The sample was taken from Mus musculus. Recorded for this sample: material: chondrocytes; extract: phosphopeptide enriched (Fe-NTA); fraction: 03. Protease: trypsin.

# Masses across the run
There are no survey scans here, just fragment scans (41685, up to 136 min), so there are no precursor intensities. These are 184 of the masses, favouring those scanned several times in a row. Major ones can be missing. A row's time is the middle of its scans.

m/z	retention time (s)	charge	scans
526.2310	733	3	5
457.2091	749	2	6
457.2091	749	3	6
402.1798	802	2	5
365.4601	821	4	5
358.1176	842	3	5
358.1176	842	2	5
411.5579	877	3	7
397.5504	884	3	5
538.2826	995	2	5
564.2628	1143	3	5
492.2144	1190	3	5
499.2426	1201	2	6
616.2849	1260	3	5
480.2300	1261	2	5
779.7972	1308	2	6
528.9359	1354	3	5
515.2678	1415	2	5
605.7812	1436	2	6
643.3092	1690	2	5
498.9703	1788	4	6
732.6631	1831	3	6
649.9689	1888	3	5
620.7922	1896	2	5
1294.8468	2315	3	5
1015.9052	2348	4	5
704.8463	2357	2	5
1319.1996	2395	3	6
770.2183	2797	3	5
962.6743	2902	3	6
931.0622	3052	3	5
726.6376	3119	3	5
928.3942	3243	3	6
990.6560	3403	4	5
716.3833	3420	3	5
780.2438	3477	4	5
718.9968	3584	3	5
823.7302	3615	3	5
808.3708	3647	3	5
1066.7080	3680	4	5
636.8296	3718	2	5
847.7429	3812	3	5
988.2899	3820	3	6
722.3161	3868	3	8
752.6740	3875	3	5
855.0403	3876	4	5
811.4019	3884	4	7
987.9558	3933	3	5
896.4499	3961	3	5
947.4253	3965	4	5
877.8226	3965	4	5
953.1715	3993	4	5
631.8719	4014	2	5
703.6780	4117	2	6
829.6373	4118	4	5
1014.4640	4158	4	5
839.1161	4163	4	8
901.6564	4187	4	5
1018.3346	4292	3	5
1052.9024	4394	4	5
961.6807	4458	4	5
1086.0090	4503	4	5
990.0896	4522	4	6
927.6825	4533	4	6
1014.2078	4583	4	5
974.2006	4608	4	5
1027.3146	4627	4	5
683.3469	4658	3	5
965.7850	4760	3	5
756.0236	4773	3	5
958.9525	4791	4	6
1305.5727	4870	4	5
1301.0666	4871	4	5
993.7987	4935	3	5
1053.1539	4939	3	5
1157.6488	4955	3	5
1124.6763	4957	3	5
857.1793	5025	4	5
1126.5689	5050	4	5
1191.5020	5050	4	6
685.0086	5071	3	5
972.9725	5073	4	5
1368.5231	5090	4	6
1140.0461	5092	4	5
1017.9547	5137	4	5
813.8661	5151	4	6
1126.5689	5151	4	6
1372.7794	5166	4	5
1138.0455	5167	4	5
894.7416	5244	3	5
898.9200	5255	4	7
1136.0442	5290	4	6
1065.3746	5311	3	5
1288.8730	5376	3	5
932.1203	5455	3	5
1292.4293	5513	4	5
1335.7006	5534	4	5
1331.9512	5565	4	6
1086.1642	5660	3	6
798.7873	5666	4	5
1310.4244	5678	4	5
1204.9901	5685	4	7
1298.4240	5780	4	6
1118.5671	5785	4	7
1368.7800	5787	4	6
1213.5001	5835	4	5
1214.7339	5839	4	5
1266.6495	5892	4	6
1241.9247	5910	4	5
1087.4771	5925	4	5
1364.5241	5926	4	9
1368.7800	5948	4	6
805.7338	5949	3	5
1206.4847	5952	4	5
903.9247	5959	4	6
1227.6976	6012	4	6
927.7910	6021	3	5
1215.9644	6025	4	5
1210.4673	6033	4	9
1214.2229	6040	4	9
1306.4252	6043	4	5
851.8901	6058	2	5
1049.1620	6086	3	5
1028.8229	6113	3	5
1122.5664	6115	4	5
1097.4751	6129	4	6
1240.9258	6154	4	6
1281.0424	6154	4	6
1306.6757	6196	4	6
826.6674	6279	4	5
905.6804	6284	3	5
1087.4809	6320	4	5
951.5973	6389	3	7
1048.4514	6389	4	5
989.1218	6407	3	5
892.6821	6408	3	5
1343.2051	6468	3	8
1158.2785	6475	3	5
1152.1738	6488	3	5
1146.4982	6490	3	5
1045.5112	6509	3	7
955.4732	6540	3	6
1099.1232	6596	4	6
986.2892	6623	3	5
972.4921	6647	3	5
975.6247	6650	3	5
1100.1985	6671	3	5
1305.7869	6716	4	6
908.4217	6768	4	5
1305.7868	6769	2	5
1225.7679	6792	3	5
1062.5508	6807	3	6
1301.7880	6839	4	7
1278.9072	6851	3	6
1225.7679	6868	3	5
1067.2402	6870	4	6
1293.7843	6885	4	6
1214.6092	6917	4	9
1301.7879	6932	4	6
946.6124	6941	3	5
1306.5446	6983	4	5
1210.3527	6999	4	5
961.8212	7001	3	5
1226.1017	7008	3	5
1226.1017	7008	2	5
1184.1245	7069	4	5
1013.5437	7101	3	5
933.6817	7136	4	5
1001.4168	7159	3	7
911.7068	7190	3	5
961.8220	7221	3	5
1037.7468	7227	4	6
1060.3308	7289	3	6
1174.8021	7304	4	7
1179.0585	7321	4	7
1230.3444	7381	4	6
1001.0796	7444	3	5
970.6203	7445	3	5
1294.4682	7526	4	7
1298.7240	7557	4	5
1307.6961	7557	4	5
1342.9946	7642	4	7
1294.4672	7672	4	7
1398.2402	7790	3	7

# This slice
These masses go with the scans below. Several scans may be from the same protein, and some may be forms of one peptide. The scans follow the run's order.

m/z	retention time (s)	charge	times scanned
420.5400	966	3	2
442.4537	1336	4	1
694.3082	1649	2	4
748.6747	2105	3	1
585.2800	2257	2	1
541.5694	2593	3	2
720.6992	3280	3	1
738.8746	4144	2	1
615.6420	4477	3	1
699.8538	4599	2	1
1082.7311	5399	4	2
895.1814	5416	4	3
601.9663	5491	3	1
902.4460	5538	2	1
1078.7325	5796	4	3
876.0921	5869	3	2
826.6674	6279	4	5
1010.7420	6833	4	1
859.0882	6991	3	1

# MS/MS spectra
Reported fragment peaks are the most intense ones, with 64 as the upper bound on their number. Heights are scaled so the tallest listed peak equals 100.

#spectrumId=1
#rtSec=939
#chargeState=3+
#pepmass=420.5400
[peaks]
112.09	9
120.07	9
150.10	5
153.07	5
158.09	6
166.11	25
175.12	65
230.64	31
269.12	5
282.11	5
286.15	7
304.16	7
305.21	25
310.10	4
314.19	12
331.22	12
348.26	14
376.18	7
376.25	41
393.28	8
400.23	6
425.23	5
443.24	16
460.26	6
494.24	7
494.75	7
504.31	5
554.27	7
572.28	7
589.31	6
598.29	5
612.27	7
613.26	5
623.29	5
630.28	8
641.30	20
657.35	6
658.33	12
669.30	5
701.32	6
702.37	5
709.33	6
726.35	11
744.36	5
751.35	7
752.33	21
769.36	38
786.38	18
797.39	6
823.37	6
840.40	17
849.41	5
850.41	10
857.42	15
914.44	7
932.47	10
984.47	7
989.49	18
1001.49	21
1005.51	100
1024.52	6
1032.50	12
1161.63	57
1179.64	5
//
Labelled peaks:
mz,ion
175.12,y1
331.22,y2
166.11,y2++
460.26,y3
230.64,y3++
589.31,y4
376.25,b1
504.31,b2
158.09,y1-NH3
314.19,y2-NH3
443.24,y3-NH3
572.28,y4-NH3
286.15,y4-H2O++
658.33,y5-H3PO4
786.38,y6-H3PO4
702.37,b4-H3PO4
348.26,a1
112.09,immonium R-NH3
305.21,tag ion
Putative peptide: [TMTpro]-AQS[Phospho]EERR
Chance of being right: 95%
Source protein: A-kinase anchoring protein 17A (Akap17a, A0AAA9WW07)

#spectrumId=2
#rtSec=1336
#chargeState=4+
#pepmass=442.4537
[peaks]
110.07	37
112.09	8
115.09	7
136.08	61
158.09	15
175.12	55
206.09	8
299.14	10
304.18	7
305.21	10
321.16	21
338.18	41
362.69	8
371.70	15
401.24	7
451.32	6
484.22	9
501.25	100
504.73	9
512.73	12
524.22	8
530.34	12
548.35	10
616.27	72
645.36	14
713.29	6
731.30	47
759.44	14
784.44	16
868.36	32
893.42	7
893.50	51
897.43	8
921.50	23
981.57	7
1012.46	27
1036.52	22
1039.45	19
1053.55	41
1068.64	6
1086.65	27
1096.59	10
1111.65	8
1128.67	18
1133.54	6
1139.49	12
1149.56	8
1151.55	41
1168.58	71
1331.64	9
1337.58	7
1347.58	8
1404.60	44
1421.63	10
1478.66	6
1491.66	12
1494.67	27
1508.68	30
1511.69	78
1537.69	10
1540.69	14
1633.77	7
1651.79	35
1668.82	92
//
Labelled peaks:
mz,ion
175.12,y1
338.18,y2
501.25,y3
616.27,y4
731.30,y5
868.36,y6
512.73,y7++
1139.49,y8
158.09,y1-NH3
321.16,y2-NH3
484.22,y3-NH3
713.29,y5-H2O
530.34,b2-H3PO4
645.36,b3-H3PO4
401.24,b4-H3PO4++
1053.55,b6-H3PO4
1168.58,b7-H3PO4
1331.64,b8-H3PO4
524.22,int DRHD
110.07,immonium H
112.09,immonium R-NH3
136.08,immonium Y
305.21,tag ion
Putative peptide: [TMTpro]-S[Phospho]RDRHDDYYR
Chance of being right: 99%
Source protein: Cleavage and polyadenylation specificity factor subunit 6 (Cpsf6, Q6NVF9)

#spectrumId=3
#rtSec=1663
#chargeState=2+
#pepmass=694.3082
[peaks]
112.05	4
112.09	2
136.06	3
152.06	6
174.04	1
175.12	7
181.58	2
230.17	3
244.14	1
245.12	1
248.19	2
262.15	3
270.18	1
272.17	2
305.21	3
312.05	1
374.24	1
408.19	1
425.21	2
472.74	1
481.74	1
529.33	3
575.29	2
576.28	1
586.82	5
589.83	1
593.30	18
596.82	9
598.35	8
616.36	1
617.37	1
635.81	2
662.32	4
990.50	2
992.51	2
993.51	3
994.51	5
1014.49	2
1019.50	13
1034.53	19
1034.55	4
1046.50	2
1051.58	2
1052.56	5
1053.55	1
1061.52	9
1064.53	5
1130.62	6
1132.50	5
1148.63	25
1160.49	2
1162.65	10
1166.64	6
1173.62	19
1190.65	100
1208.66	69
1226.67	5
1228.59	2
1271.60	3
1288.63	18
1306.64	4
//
Labelled peaks:
mz,ion
175.12,y1
262.15,y2
425.21,y3
593.30,y5
244.14,y2-H2O
245.12,y2-NH3
408.19,y3-NH3
575.29,y5-H2O
576.28,y5-NH3
662.32,y6-H3PO4
112.09,immonium R-NH3
305.21,tag ion
Putative peptide: [TMTpro]-S[Phospho]RS[Phospho]PAYSR
Chance of being right: 90%
Source protein: Cyclin-dependent kinase 12 (Cdk12, Q14AX6)

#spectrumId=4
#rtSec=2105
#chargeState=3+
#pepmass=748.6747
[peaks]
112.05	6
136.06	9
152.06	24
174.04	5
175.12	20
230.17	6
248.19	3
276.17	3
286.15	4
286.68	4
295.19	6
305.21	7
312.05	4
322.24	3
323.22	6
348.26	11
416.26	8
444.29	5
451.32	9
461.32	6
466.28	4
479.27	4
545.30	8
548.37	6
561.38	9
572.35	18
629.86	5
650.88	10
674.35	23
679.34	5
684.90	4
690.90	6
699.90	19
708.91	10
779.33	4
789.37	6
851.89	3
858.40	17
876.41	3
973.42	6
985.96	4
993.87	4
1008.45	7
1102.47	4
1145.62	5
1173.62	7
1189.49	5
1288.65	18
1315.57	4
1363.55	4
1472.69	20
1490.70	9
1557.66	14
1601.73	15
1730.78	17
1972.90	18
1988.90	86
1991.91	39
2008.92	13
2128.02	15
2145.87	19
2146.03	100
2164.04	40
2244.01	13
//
Labelled peaks:
mz,ion
175.12,y1
416.26,y3
545.30,y4
674.35,y5
789.37,y6
461.32,b1
295.19,b2++
479.27,b6++
1173.62,b8
1288.65,b9
286.15,y2-NH3
858.40,y7-H3PO4
973.42,y8-H3PO4
1102.47,y9-H3PO4
1189.49,y10-H3PO4
1363.55,y12-H3PO4
1557.66,y14-H3PO4
779.33,y14-H3PO4++
572.35,b2-NH3
286.68,b2-NH3++
679.34,b10-H3PO4++
1472.69,b11-H3PO4
1601.73,b12-H3PO4
1730.78,b13-H3PO4
561.38,a2
1145.62,a8
2244.01,precursor
305.21,tag ion
Putative peptide: [TMTpro]-RQPPSSSEDS[Phospho]DEELQR
Chance of being right: 99%
Source protein: Protein CUSTOS (Custos, Q3UY34)

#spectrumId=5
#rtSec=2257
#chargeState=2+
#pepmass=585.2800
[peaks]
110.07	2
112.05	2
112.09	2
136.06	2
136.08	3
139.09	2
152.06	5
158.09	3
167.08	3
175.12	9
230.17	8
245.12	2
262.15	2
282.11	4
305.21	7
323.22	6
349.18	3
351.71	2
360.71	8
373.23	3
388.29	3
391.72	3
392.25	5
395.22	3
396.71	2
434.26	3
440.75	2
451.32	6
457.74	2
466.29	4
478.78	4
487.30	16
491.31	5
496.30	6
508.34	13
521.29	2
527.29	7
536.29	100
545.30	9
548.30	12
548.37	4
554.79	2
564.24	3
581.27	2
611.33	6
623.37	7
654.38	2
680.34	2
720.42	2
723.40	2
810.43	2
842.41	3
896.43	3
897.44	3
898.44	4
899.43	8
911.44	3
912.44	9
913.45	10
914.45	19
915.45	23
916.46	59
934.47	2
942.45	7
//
Labelled peaks:
mz,ion
175.12,y1
262.15,y2
349.18,y3
392.25,b1
491.31,b2
158.09,y1-NH3
245.12,y2-NH3
581.27,y5-H3PO4
680.34,y6-H3PO4
723.40,b4-H3PO4
810.43,b5-H3PO4
536.29,precursor-H3PO4++
112.09,immonium R-NH3
136.08,immonium Y
305.21,tag ion
Putative peptide: [TMTpro]-SVS[Phospho]YSSR
Chance of being right: 70%
Next best: something else [30%]
Source protein: Renalase (Rnls, A7RDN6), if the peptide is right

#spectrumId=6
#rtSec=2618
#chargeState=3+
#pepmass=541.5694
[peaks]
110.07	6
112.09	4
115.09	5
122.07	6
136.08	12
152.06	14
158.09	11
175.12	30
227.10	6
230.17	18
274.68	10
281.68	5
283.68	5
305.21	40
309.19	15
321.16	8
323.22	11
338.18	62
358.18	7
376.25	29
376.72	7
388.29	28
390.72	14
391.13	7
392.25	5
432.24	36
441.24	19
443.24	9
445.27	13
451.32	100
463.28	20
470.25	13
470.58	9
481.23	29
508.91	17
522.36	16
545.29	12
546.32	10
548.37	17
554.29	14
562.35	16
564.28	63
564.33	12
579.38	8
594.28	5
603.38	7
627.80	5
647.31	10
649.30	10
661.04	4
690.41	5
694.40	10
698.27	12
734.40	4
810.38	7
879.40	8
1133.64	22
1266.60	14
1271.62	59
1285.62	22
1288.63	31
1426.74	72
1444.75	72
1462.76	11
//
Labelled peaks:
mz,ion
175.12,y1
338.18,y2
564.28,y4
392.25,b1
274.68,b2++
358.18,b3++
158.09,y1-NH3
321.16,y2-NH3
647.31,y5-H3PO4
810.38,y6-H3PO4
309.19,b3-H3PO4++
390.72,b4-H3PO4++
481.23,b5-H3PO4++
594.28,b7-H3PO4++
508.91,precursor-H3PO4+++
112.09,immonium R-NH3
136.08,immonium Y
305.21,tag ion
Putative peptide: [TMTpro]-SRS[Phospho]YT[Phospho]PEYR
Chance of being right: 98%
Source protein: Transformer-2 protein homolog alpha (Tra2a, Q6PFR5)

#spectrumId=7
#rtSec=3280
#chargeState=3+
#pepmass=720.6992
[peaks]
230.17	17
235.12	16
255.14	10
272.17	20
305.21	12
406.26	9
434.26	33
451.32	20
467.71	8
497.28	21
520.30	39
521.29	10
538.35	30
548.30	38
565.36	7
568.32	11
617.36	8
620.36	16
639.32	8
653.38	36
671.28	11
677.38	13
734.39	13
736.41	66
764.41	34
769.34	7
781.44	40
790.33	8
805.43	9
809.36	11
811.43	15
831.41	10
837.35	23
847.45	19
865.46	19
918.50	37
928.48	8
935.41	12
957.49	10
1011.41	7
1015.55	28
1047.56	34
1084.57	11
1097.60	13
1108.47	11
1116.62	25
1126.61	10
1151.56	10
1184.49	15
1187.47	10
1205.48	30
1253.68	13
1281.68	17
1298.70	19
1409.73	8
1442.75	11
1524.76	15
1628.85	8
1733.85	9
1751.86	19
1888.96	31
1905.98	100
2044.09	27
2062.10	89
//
Labelled peaks:
mz,ion
451.32,y1
538.35,y2
653.38,y3
781.44,y4
918.50,y5
1015.55,y6
434.26,b1
521.29,b2
620.36,b3
677.38,b4
764.41,b5
865.46,b6
1084.57,y7-H3PO4
1298.70,y9-H3PO4
1442.75,y11-H3PO4
1628.85,y13-H3PO4
847.45,b6-H2O
1047.56,b8-H3PO4
1281.68,b10-H3PO4
1409.73,b11-H3PO4
1524.76,b12-H3PO4
406.26,a1
305.21,tag ion
Putative peptide: [TMTpro]-ESVGSTLS[Phospho]PHQDSK[TMTpro]
Chance of being right: 98%
Source protein: Death-inducer obliterator 1 (Dido1, Q8C9B9)

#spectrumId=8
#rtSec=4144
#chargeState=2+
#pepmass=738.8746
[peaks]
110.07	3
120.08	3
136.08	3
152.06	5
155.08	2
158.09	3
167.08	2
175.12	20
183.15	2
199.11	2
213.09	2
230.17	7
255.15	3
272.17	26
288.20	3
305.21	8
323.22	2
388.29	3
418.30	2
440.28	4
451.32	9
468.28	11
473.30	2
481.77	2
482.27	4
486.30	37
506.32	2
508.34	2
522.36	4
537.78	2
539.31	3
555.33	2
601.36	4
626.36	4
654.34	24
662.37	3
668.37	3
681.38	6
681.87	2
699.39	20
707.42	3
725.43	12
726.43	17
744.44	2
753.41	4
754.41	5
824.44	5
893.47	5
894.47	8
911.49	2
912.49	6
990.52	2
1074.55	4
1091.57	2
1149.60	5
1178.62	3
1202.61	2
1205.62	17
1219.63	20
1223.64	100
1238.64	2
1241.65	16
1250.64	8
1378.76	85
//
Labelled peaks:
mz,ion
175.12,y1
288.20,y2
486.30,y4
468.28,b1
539.31,b2
654.34,b3
753.41,b4
824.44,b5
158.09,y1-NH3
555.33,y5-H3PO4
626.36,y6-H3PO4
725.43,y7-H3PO4
911.49,y9-H3PO4
893.47,b6-H3PO4
990.52,b7-H3PO4
1091.57,b8-H3PO4
440.28,a1
136.08,immonium Y
305.21,tag ion
Putative peptide: [TMTpro]-YADVAS[Phospho]PTLR
Chance of being right: 99%
Source protein: Neuron navigator 2 (Nav2, V9GXT3)

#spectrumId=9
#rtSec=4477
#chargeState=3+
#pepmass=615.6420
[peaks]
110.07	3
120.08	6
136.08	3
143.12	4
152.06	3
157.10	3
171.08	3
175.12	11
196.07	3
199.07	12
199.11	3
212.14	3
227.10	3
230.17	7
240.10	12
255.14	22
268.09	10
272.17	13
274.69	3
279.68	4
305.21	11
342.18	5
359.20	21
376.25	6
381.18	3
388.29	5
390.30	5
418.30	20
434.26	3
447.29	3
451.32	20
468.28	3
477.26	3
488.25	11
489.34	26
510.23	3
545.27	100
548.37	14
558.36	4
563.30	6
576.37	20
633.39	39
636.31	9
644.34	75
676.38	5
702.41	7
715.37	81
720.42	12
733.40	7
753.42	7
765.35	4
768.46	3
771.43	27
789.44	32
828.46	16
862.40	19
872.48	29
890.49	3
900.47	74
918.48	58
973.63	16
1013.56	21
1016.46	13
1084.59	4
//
Labelled peaks:
mz,ion
175.12,y1
272.17,y2
359.20,y3
488.25,y4
545.27,y5
644.34,y6
715.37,y7
828.46,y8
418.30,b1
489.34,b2
576.37,b3
633.39,b4
720.42,b5
1016.46,b7
255.14,y2-NH3
342.18,y3-NH3
558.36,b3-H2O
702.41,b5-H2O
789.44,b6-H3PO4
918.48,b7-H3PO4
390.30,a1
548.37,a3
157.10,int VG
305.21,tag ion
Putative peptide: [TMTpro]-LASGSS[Phospho]ELAVGESPR with an M+1 precursor
Chance of being right: 95%
Source protein: Sorting nexin 7 (Snx7, F8WI30)

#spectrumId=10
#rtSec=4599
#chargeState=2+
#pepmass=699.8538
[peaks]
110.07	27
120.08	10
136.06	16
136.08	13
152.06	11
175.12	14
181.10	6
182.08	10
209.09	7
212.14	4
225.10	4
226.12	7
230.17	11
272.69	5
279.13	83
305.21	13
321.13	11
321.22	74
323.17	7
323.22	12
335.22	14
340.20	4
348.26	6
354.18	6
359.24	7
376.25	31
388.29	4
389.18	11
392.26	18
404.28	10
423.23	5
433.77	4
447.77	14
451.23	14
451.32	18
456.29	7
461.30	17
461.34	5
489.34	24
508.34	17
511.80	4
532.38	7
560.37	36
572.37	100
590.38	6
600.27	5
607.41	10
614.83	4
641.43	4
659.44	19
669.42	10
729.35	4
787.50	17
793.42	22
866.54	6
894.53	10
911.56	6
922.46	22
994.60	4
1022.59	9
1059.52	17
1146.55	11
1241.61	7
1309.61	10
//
Labelled peaks:
mz,ion
182.08,y1
279.13,y2
729.35,y6
376.25,b1
489.34,b2
389.18,y3-H2O
572.37,b3-H3PO4
669.42,b4-H3PO4
894.53,b6-H3PO4
1022.59,b7-H3PO4
348.26,a1
461.34,a2
323.17,int PPQ
354.18,int PQQ
451.23,int PPQQ
136.08,immonium Y
305.21,tag ion
Putative peptide: [TMTpro]-AIT[Phospho]PPQQPY
Chance of being right: 99%
Source protein: Cyclin-dependent kinase 12 (Cdk12, Q14AX6)

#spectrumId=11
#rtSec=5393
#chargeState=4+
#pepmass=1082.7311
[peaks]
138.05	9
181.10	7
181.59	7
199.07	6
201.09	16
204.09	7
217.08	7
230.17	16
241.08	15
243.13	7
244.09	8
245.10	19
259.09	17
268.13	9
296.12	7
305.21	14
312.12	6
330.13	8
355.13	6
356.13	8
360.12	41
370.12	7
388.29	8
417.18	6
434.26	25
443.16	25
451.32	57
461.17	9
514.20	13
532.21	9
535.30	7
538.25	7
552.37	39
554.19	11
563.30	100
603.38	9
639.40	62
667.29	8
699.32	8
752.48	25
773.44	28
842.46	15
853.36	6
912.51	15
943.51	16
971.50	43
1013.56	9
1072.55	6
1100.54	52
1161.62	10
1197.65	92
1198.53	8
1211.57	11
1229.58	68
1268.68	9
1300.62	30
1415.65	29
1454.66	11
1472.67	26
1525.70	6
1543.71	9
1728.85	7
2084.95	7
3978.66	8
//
Labelled peaks:
mz,ion
451.32,y1
552.37,y2
639.40,y3
752.48,y4
912.51,y5
1013.56,y6
1197.65,y8
1268.68,y9
1728.85,y13
434.26,b1
563.30,b2
773.44,b4
1198.53,b7
842.46,b5-H3PO4
971.50,b6-H3PO4
1100.54,b7-H3PO4
1229.58,b8-H3PO4
1300.62,b9-H3PO4
1415.65,b10-H3PO4
1472.67,b11-H3PO4
1543.71,b12-H3PO4
535.30,a2
199.07,int DT-H2O
201.09,int EA
217.08,int DT
241.08,int EE-H2O
243.13,int EL
244.09,int ADG
245.10,int PM[Oxidation]
259.09,int EE
312.12,int EEA-H2O
330.13,int EEA
360.12,int PM[Oxidation]D
461.17,int PM[Oxidation]DT
532.21,int PM[Oxidation]DTA
305.21,tag ion
Putative peptide: [TMTpro]-EEPLS[Phospho]EEEADGAELEAEEEEPM[Oxidation]DTAPSTC[Carbamidomethyl]LSTK[TMTpro]
Chance of being right: 99%
Source protein: DNA-directed RNA polymerase III subunit RPC5 (Polr3e, Q9CZT4)

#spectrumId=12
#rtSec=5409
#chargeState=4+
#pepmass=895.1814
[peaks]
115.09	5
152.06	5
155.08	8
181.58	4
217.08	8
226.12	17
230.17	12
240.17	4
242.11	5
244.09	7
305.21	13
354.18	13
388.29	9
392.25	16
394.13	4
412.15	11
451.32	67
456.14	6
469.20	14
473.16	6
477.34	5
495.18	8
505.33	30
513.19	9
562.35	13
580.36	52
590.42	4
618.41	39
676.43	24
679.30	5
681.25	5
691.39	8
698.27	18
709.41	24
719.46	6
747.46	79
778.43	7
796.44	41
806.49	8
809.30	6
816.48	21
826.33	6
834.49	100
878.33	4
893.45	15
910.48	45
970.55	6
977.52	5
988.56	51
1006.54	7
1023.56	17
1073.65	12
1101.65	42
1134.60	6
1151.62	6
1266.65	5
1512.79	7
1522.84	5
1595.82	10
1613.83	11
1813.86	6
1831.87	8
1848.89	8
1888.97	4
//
Labelled peaks:
mz,ion
451.32,y1
580.36,y2
709.41,y3
796.44,y4
910.48,y5
1023.56,y6
1151.62,y7
1266.65,y8
1848.89,y13
392.25,b1
505.33,b2
618.41,b3
747.46,b4
834.49,b5
988.56,b7
1101.65,b8
562.35,y2-H2O
691.39,y3-H2O
778.43,y4-H2O
893.45,y5-NH3
1006.54,y6-NH3
1134.60,y7-NH3
1831.87,y13-NH3
816.48,b5-H2O
970.55,b7-H2O
477.34,a2
590.42,a3
719.46,a4
806.49,a5
1073.65,a8
155.08,int PG
217.08,int ES
226.12,int PQ
242.11,int SPG
244.09,int QD
354.18,int PQQ
469.20,int PQQD
473.16,int QDND
698.27,int PQQDND
305.21,tag ion
Putative peptide: [TMTpro]-SLLESPGLTSGSDT[Phospho]PQQDNDQLNSEEK[TMTpro]
Chance of being right: 40%
Next best: [TMTpro]-SLLESPGLTS[Phospho]GSDTPQQDNDQLNSEEK[TMTpro] [30%]; [TMTpro]-SLLESPGLTSGS[Phospho]DTPQQDNDQLNSEEK[TMTpro] [25%]; [TMTpro]-SLLESPGLT[Phospho]SGSDTPQQDNDQLNSEEK[TMTpro] [5%]
Localization is not certain.
Source protein: Paired mesoderm homeobox protein 1 (Prrx1, P63013)

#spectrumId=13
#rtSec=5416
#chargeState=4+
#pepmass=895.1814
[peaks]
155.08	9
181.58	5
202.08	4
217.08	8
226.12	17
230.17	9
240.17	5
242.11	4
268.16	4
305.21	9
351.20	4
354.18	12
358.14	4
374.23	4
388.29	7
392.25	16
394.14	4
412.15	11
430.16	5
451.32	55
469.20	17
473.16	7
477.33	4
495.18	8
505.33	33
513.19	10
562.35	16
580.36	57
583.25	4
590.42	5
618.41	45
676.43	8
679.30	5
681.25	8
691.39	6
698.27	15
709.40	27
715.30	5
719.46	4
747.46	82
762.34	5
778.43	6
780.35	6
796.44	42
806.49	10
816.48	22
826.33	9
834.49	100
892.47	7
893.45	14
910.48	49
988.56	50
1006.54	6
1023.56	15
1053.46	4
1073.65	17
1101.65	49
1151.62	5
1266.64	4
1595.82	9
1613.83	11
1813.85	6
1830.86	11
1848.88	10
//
Labelled peaks:
mz,ion
451.32,y1
580.36,y2
709.40,y3
796.44,y4
910.48,y5
1023.56,y6
1151.62,y7
1266.64,y8
1848.88,y13
392.25,b1
505.33,b2
618.41,b3
747.46,b4
834.49,b5
988.56,b7
1101.65,b8
562.35,y2-H2O
691.39,y3-H2O
778.43,y4-H2O
892.47,y5-H2O
893.45,y5-NH3
1006.54,y6-NH3
1830.86,y13-H2O
816.48,b5-H2O
477.33,a2
590.42,a3
719.46,a4
806.49,a5
1073.65,a8
155.08,int PG
202.08,int NS
217.08,int ES
226.12,int PQ
242.11,int SPG
268.16,int PGL
354.18,int PQQ
358.14,int QDN
469.20,int PQQD
473.16,int QDND
583.25,int PQQDN
698.27,int PQQDND
305.21,tag ion
Putative peptide: [TMTpro]-SLLESPGLTSGSDT[Phospho]PQQDNDQLNSEEK[TMTpro]
Chance of being right: 40%
Next best: [TMTpro]-SLLESPGLTS[Phospho]GSDTPQQDNDQLNSEEK[TMTpro] [30%]; [TMTpro]-SLLESPGLTSGS[Phospho]DTPQQDNDQLNSEEK[TMTpro] [20%]; [TMTpro]-SLLESPGLT[Phospho]SGSDTPQQDNDQLNSEEK[TMTpro] [5%]
Localization is not certain.
Source protein: Paired mesoderm homeobox protein 1 (Prrx1, P63013)

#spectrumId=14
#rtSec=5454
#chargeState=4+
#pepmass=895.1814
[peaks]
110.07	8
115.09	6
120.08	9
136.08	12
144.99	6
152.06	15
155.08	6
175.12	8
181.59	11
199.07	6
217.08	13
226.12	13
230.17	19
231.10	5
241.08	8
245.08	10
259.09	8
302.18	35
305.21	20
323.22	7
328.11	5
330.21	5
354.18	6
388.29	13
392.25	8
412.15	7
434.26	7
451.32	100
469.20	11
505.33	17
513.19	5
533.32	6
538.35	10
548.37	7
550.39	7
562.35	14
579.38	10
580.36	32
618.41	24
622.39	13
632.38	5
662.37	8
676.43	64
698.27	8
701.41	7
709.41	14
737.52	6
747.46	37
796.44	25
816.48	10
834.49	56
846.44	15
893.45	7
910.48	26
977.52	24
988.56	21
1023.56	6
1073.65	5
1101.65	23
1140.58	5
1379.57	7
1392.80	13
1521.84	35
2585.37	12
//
Labelled peaks:
mz,ion
451.32,y1
580.36,y2
709.41,y3
796.44,y4
910.48,y5
1023.56,y6
392.25,b1
505.33,b2
618.41,b3
747.46,b4
834.49,b5
988.56,b7
1101.65,b8
562.35,y2-H2O
893.45,y5-NH3
816.48,b5-H2O
1073.65,a8
155.08,int PG
199.07,int ES-H2O
217.08,int ES
226.12,int PQ
231.10,int EE-CO
241.08,int EE-H2O
259.09,int EE
354.18,int PQQ
469.20,int PQQD
698.27,int PQQDND
305.21,tag ion
Putative peptide: [TMTpro]-SLLESPGLTSGSDT[Phospho]PQQDNDQLNSEEK[TMTpro]
Chance of being right: 45%
Next best: [TMTpro]-SLLESPGLTS[Phospho]GSDTPQQDNDQLNSEEK[TMTpro] [25%]; [TMTpro]-SLLESPGLTSGS[Phospho]DTPQQDNDQLNSEEK[TMTpro] [20%]; [TMTpro]-SLLESPGLT[Phospho]SGSDTPQQDNDQLNSEEK[TMTpro] [10%]
Localization is not certain.
Source protein: Paired mesoderm homeobox protein 1 (Prrx1, P63013)

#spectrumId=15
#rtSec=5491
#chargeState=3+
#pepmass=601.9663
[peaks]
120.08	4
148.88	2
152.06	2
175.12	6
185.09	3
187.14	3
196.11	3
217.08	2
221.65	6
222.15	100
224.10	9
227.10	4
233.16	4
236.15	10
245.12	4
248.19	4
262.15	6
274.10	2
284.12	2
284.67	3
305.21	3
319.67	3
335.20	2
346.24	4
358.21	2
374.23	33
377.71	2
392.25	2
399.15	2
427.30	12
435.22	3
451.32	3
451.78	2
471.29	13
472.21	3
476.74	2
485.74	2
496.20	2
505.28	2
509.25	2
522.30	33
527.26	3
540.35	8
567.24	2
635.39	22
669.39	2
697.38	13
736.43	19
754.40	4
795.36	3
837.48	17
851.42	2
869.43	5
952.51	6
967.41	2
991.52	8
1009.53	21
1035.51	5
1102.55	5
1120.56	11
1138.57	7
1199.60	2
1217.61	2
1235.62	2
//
Labelled peaks:
mz,ion
175.12,y1
262.15,y2
522.30,y4
635.39,y5
736.43,y6
837.48,y7
952.51,y8
1009.53,y9
1138.57,y10
1235.62,y11
472.21,b1
795.36,b4
967.41,b6
245.12,y2-NH3
358.21,y3-NH3
991.52,y9-H2O
1120.56,y10-H2O
1217.61,y11-H2O
471.29,b2-H3PO4
697.38,b4-H3PO4
754.40,b5-H3PO4
869.43,b6-H3PO4
217.08,int DT
227.10,int PE
274.10,int GDT
284.12,int PEG
399.15,int PEGD
496.20,int PPEGD
120.08,immonium F
305.21,tag ion
Putative peptide: [TMTpro]-S[Phospho]PPEGDTTLFLSR
Chance of being right: 99%
Source protein: Death-inducer obliterator 1 (Dido1, Q8C9B9)

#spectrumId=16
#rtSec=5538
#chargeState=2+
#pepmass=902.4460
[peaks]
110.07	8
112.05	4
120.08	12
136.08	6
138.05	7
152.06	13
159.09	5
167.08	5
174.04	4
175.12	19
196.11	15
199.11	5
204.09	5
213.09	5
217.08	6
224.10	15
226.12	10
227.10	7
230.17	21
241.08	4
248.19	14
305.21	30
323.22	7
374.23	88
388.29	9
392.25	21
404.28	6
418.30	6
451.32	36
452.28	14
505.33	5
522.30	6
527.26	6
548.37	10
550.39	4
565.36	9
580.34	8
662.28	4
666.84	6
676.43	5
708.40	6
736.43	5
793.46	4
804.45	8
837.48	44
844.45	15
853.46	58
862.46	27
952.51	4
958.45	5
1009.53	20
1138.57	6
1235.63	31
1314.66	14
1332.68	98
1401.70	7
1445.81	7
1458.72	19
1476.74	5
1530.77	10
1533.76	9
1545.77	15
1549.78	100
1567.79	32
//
The same neutral mass as scan 15, at another charge. Shared peaks include that scan's y1, y4, y6, y7, y8, y9, y10 and y11.
Labelled peaks:
mz,ion
175.12,y1
522.30,y4
736.43,y6
837.48,y7
952.51,y8
1009.53,y9
1138.57,y10
1235.63,y11
1332.68,y12
666.84,y12++
1314.66,y12-H2O
853.46,precursor-H3PO4++
120.08,immonium F
305.21,tag ion
Putative peptide: [TMTpro]-S[Phospho]PPEGDTTLFLSR
Chance of being right: 99%
Source protein: Death-inducer obliterator 1 (Dido1, Q8C9B9)

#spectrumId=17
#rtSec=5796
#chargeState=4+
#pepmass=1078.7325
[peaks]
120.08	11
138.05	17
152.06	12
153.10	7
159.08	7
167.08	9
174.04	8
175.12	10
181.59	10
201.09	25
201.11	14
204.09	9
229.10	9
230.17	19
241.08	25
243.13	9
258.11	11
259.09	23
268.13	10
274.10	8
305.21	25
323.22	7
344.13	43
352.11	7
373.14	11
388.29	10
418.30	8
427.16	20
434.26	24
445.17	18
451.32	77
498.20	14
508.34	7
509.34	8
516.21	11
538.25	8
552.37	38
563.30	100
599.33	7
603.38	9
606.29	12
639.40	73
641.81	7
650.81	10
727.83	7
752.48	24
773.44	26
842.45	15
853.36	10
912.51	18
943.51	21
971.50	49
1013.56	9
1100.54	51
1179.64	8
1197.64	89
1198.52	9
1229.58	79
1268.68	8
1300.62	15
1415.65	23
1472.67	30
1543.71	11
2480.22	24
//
Compared with scan 11, this peptide measures about 15.99 Da lighter. Shared peaks include that scan's y1, y2, y3, y4, y5, y6, y8 and y9.
Labelled peaks:
mz,ion
451.32,y1
552.37,y2
639.40,y3
752.48,y4
912.51,y5
1013.56,y6
1197.64,y8
599.33,y8++
1268.68,y9
434.26,b1
563.30,b2
773.44,b4
1198.52,b7
1179.64,y8-H2O
842.45,b5-H3PO4
971.50,b6-H3PO4
1100.54,b7-H3PO4
1229.58,b8-H3PO4
1300.62,b9-H3PO4
1415.65,b10-H3PO4
1472.67,b11-H3PO4
1543.71,b12-H3PO4
201.09,int EA
201.11,int PM-CO
229.10,int PM
241.08,int EE-H2O
243.13,int EL
258.11,int GAE
259.09,int EE
344.13,int PMD
373.14,int EADG
445.17,int PMDT
516.21,int PMDTA
305.21,tag ion
Putative peptide: [TMTpro]-EEPLS[Phospho]EEEADGAELEAEEEEPMDTAPSTC[Carbamidomethyl]LSTK[TMTpro]
Chance of being right: 99%
Source protein: DNA-directed RNA polymerase III subunit RPC5 (Polr3e, Q9CZT4)

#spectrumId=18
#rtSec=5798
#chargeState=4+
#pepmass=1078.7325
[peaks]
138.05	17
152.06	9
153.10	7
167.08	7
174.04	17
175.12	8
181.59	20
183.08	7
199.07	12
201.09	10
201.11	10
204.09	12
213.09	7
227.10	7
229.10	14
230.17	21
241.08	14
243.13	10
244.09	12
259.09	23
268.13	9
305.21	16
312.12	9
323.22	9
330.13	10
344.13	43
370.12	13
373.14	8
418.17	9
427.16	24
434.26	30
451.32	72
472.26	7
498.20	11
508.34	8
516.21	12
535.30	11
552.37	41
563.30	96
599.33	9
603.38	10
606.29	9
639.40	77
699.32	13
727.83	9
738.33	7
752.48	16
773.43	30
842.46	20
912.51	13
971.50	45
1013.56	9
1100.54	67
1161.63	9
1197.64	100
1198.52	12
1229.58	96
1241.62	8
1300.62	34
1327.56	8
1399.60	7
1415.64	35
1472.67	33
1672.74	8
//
Same precursor as scan 17 and at about the same time. The peaks in common include scan 17's y1, y2, y3, y4, y5, y6, y8 and y8++.
Labelled peaks:
mz,ion
451.32,y1
552.37,y2
639.40,y3
752.48,y4
912.51,y5
1013.56,y6
1197.64,y8
599.33,y8++
434.26,b1
563.30,b2
773.43,b4
1198.52,b7
1327.56,b8
842.46,b5-H3PO4
971.50,b6-H3PO4
1100.54,b7-H3PO4
1229.58,b8-H3PO4
1300.62,b9-H3PO4
1415.64,b10-H3PO4
1472.67,b11-H3PO4
1672.74,b13-H3PO4
535.30,a2
183.08,int EA-H2O
201.09,int EA
201.11,int PM-CO
227.10,int EP
229.10,int PM
241.08,int EE-H2O
243.13,int EL
244.09,int ADG
259.09,int EE
312.12,int EEA-H2O
330.13,int EEA
344.13,int PMD
373.14,int EADG
516.21,int PMDTA
305.21,tag ion
Putative peptide: [TMTpro]-EEPLS[Phospho]EEEADGAELEAEEEEPMDTAPSTC[Carbamidomethyl]LSTK[TMTpro]
Chance of being right: 99%
Source protein: DNA-directed RNA polymerase III subunit RPC5 (Polr3e, Q9CZT4)

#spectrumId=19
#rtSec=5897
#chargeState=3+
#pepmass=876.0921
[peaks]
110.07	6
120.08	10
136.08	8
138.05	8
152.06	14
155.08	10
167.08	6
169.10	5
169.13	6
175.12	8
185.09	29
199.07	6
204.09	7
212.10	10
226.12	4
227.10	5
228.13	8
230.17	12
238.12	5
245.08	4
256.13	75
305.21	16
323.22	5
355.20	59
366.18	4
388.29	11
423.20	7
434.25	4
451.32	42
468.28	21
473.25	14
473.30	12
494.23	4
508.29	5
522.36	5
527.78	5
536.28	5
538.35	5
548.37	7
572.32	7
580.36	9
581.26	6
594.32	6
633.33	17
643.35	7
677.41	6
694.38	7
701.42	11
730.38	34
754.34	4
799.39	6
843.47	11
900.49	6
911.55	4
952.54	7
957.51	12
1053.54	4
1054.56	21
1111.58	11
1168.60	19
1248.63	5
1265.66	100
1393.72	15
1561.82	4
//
Labelled peaks:
mz,ion
175.12,y1
473.25,y5
572.32,y6
643.35,y7
730.38,y8
843.47,y9
900.49,y10
957.51,y11
1054.56,y12
527.78,y12++
1111.58,y13
1168.60,y14
1265.66,y15
633.33,y15++
1393.72,y17
185.09,b2
256.13,b3
355.20,b4
468.28,b5
1248.63,y15-NH3
167.08,b2-H2O
238.12,b3-H2O
594.32,b7-H2O
228.13,a3
155.08,int PG
169.10,int PA
212.10,int PGG
226.12,int PAG
366.18,int PGGPG
423.20,int PGGPGG
Putative peptide: [Acetyl]-AAAVLSGASAGS[Phospho]PAGAPGGPGGLSAVGSGPR
Chance of being right: 70%
Next best: [Acetyl]-AAAVLSGAS[Phospho]AGSPAGAPGGPGGLSAVGSGPR [15%]; [Acetyl]-AAAVLS[Phospho]GASAGSPAGAPGGPGGLSAVGSGPR [15%]
Localization is not certain.
Source protein: Proline-, glutamic acid- and leucine-rich protein 1 (Pelp1, Q9DBD5)

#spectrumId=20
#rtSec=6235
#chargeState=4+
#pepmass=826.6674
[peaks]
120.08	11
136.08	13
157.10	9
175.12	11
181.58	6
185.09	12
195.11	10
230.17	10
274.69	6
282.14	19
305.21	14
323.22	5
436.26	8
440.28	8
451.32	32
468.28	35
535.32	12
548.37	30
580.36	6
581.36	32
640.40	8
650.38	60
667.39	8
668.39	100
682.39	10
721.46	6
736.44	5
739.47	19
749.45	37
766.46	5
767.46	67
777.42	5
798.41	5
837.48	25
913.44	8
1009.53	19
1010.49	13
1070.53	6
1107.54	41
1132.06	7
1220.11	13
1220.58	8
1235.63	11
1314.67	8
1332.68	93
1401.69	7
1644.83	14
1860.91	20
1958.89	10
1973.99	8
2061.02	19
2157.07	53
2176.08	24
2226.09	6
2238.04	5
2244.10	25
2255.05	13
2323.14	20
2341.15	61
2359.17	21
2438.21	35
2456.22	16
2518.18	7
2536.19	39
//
Compared with scan 16, this peptide measures about 1499.76 Da heavier. Recurring here: that scan's y1, y6, y7, y9, y11 and y12.
Labelled peaks:
mz,ion
175.12,y1
736.44,y6
837.48,y7
1009.53,y9
1235.63,y11
1332.68,y12
1958.89,y17
468.28,b1
581.36,b2
668.39,b3
767.46,b4
1314.67,y12-H2O
1401.69,y13-H3PO4
1644.83,y15-H3PO4
1860.91,y17-H3PO4
1973.99,y18-H3PO4
2061.02,y19-H3PO4
2238.04,y20-H2O
1220.11,y23-H3PO4++
650.38,b3-H2O
749.45,b4-H2O
440.28,a1
640.40,a3
739.47,a4
157.10,int PS-CO
185.09,int PS
195.11,int PP
282.14,int PPS
120.08,immonium F
136.08,immonium Y
305.21,tag ion
Putative peptide: [TMTpro]-YLSVPPSPSISESRS[Phospho]PPEGDTTLFLSR
Chance of being right: 85%
Next best: [TMTpro]-YLSVPPS[Phospho]PSISESRSPPEGDTTLFLSR [5%]; [TMTpro]-YLSVPPSPSISES[Phospho]RSPPEGDTTLFLSR [5%]
Localization is not certain.
Source protein: Death-inducer obliterator 1 (Dido1, Q8C9B9)

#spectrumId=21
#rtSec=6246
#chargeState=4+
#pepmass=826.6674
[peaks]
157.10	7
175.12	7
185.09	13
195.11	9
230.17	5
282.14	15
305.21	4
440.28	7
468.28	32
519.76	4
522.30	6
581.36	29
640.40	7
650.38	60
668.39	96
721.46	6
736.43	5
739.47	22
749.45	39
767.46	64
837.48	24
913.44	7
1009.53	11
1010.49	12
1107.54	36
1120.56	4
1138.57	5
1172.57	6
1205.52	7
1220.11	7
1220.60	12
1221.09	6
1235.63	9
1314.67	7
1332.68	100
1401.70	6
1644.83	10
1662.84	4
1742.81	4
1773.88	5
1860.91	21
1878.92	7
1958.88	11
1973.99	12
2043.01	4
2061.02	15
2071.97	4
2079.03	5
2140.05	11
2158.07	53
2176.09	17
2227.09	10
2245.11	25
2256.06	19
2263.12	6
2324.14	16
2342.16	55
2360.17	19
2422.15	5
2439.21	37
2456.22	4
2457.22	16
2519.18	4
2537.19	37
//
The same precursor as scan 20 and at about the same time. The peaks in common include scan 20's b4, y1, y6, y7, y9, y11, y12 and y17.
Labelled peaks:
mz,ion
175.12,y1
522.30,y4
736.43,y6
837.48,y7
1009.53,y9
1138.57,y10
1235.63,y11
1332.68,y12
1742.81,y15
1958.88,y17
2071.97,y18
2256.06,y20
2537.19,y23
468.28,b1
581.36,b2
668.39,b3
767.46,b4
1120.56,y10-H2O
1314.67,y12-H2O
1401.70,y13-H3PO4
1644.83,y15-H3PO4
1773.88,y16-H3PO4
1860.91,y17-H3PO4
1973.99,y18-H3PO4
2061.02,y19-H3PO4
2158.07,y20-H3PO4
2245.11,y21-H3PO4
2342.16,y22-H3PO4
2439.21,y23-H3PO4
2519.18,y23-H2O
1220.11,y23-H3PO4++
650.38,b3-H2O
749.45,b4-H2O
440.28,a1
640.40,a3
739.47,a4
157.10,int PS-CO
185.09,int PS
195.11,int PP
282.14,int PPS
305.21,tag ion
1220.60,y23-H3PO4++ isotope
Putative peptide: [TMTpro]-YLSVPPSPSISESRS[Phospho]PPEGDTTLFLSR
Chance of being right: 55%
Next best: [TMTpro]-YLSVPPS[Phospho]PSISESRSPPEGDTTLFLSR [35%]
Localization is not certain.
Source protein: Death-inducer obliterator 1 (Dido1, Q8C9B9)

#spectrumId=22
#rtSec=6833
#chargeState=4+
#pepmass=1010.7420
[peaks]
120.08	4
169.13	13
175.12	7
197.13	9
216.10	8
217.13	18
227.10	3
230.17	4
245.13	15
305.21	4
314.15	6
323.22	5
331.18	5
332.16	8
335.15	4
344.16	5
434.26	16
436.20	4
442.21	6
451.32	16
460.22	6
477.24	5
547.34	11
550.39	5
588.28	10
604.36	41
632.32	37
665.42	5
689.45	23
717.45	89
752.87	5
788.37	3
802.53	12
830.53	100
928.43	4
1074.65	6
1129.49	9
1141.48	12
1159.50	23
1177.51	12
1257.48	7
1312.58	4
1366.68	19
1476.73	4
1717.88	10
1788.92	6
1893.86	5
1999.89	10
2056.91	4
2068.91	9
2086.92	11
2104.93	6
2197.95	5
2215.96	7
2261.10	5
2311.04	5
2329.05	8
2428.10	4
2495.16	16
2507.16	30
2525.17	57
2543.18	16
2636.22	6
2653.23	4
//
Labelled peaks:
mz,ion
175.12,y1
335.15,y2
436.20,y3
632.32,y5
1257.48,y10
434.26,b1
547.34,b2
604.36,b3
717.45,b4
830.53,b5
1074.65,b7
788.37,y7-H3PO4
1159.50,y10-H3PO4
1999.89,y17-H3PO4
2086.92,y18-H3PO4
2215.96,y19-H3PO4
2329.05,y20-H3PO4
2525.17,y22-H3PO4
2653.23,y23-H3PO4
689.45,a4
802.53,a5
169.13,int PV-CO
197.13,int PV
216.10,int SQ
217.13,int PF-CO
227.10,int PE
245.13,int PF
314.15,int PFS-H2O
332.16,int PFS
344.16,int SQQ
460.22,int PFSQ
588.28,int PFSQQ
120.08,immonium F
305.21,tag ion
Putative peptide: [TMTpro]-ELGLLPFSQQPVLESPELTERDPNC[Carbamidomethyl]SS[Phospho]PVTC[Carbamidomethyl]R
Chance of being right: 80%
Next best: [TMTpro]-ELGLLPFSQQPVLESPELTERDPNC[Carbamidomethyl]S[Phospho]SPVTC[Carbamidomethyl]R [15%]
Localization is not certain.
Source protein: Leucine-rich repeats and immunoglobulin-like domains protein 2 (Lrig2, Q52KR2)

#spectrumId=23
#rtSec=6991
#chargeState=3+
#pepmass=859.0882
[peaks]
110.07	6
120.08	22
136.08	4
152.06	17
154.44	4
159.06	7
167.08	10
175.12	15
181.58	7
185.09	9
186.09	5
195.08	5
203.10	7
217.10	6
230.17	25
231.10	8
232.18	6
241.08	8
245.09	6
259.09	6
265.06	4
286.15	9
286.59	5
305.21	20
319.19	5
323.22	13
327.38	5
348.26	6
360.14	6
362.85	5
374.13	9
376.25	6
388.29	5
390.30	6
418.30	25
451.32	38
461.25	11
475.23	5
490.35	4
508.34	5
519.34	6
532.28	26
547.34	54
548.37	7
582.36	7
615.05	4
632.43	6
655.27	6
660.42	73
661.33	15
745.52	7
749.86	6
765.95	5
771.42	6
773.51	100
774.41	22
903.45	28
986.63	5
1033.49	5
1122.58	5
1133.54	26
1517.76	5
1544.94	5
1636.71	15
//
Labelled peaks:
mz,ion
175.12,y1
461.25,y4
532.28,y5
661.33,y6
774.41,y7
903.45,y8
1133.54,y10
418.30,b1
547.34,b2
660.42,b3
773.51,b4
390.30,a1
519.34,a2
632.43,a3
745.52,a4
186.09,int AN
203.10,int ET-CO
231.10,int ET
241.08,int EE-H2O
259.09,int EE
265.06,int PS[Phospho]
360.14,int EET
120.08,immonium F
305.21,tag ion
Putative peptide: [TMTpro]-LEILPS[Phospho]FEETEELEATANR
Chance of being right: 98%
Source protein: Neuron navigator 2 (Nav2, V9GXT3)

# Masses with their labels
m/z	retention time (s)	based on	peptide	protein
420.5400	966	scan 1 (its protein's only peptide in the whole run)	[TMTpro]-AQS[Phospho]EERR	Akap17a (rests on one peptide)
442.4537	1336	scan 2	[TMTpro]-S[Phospho]RDRHDDYYR	Cpsf6
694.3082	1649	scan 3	[TMTpro]-S[Phospho]RS[Phospho]PAYSR	Cdk12
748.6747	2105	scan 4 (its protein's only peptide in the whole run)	[TMTpro]-RQPPSSSEDS[Phospho]DEELQR	Custos (rests on one peptide)
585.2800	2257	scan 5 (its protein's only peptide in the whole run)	[TMTpro]-SVS[Phospho]YSSR (uncertain)	Rnls, if the peptide is right (rests on one peptide)
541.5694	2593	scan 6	[TMTpro]-SRS[Phospho]YT[Phospho]PEYR	Tra2a
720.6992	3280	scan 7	[TMTpro]-ESVGSTLS[Phospho]PHQDSK[TMTpro]	Dido1
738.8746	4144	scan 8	[TMTpro]-YADVAS[Phospho]PTLR	Nav2
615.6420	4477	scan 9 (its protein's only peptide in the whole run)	[TMTpro]-LASGSS[Phospho]ELAVGESPR with an M+1 precursor	Snx7 (rests on one peptide)
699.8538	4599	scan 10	[TMTpro]-AIT[Phospho]PPQQPY	Cdk12
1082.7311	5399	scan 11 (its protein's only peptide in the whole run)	[TMTpro]-EEPLS[Phospho]EEEADGAELEAEEEEPM[Oxidation]DTAPSTC[Carbamidomethyl]LSTK[TMTpro]	Polr3e (rests on one peptide)
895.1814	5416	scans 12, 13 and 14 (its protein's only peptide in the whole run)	[TMTpro]-SLLESPGLTSGSDT[Phospho]PQQDNDQLNSEEK[TMTpro] (site uncertain)	Prrx1 (rests on one peptide)
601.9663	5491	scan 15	[TMTpro]-S[Phospho]PPEGDTTLFLSR	Dido1
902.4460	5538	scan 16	[TMTpro]-S[Phospho]PPEGDTTLFLSR	Dido1
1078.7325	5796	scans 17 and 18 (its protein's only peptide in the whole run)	[TMTpro]-EEPLS[Phospho]EEEADGAELEAEEEEPMDTAPSTC[Carbamidomethyl]LSTK[TMTpro]	Polr3e (rests on one peptide)
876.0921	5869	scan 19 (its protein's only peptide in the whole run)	[Acetyl]-AAAVLSGASAGS[Phospho]PAGAPGGPGGLSAVGSGPR (site uncertain)	Pelp1 (rests on one peptide)
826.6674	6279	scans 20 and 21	[TMTpro]-YLSVPPSPSISESRS[Phospho]PPEGDTTLFLSR (site uncertain)	Dido1
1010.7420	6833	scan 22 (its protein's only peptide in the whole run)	[TMTpro]-ELGLLPFSQQPVLESPELTERDPNC[Carbamidomethyl]SS[Phospho]PVTC[Carbamidomethyl]R (site uncertain)	Lrig2 (rests on one peptide)
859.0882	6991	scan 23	[TMTpro]-LEILPS[Phospho]FEETEELEATANR	Nav2

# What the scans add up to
- Scans 3 and 10: 2 peptides of Cyclin-dependent kinase 12 (Cdk12, Q14AX6). These scans cover residues 356-363 and 686-694 of its 1484 residues.
- Scans 7, 15, 16, 20 and 21: 3 peptides of Death-inducer obliterator 1 (Dido1, Q8C9B9). These scans cover residues 1021-1047 and 1329-1342 of its 2256 residues.
- Scans 8 and 23: 2 peptides of Neuron navigator 2 (Nav2, V9GXT3). These scans cover residues 371-389 and 1235-1244 of its 2371 residues.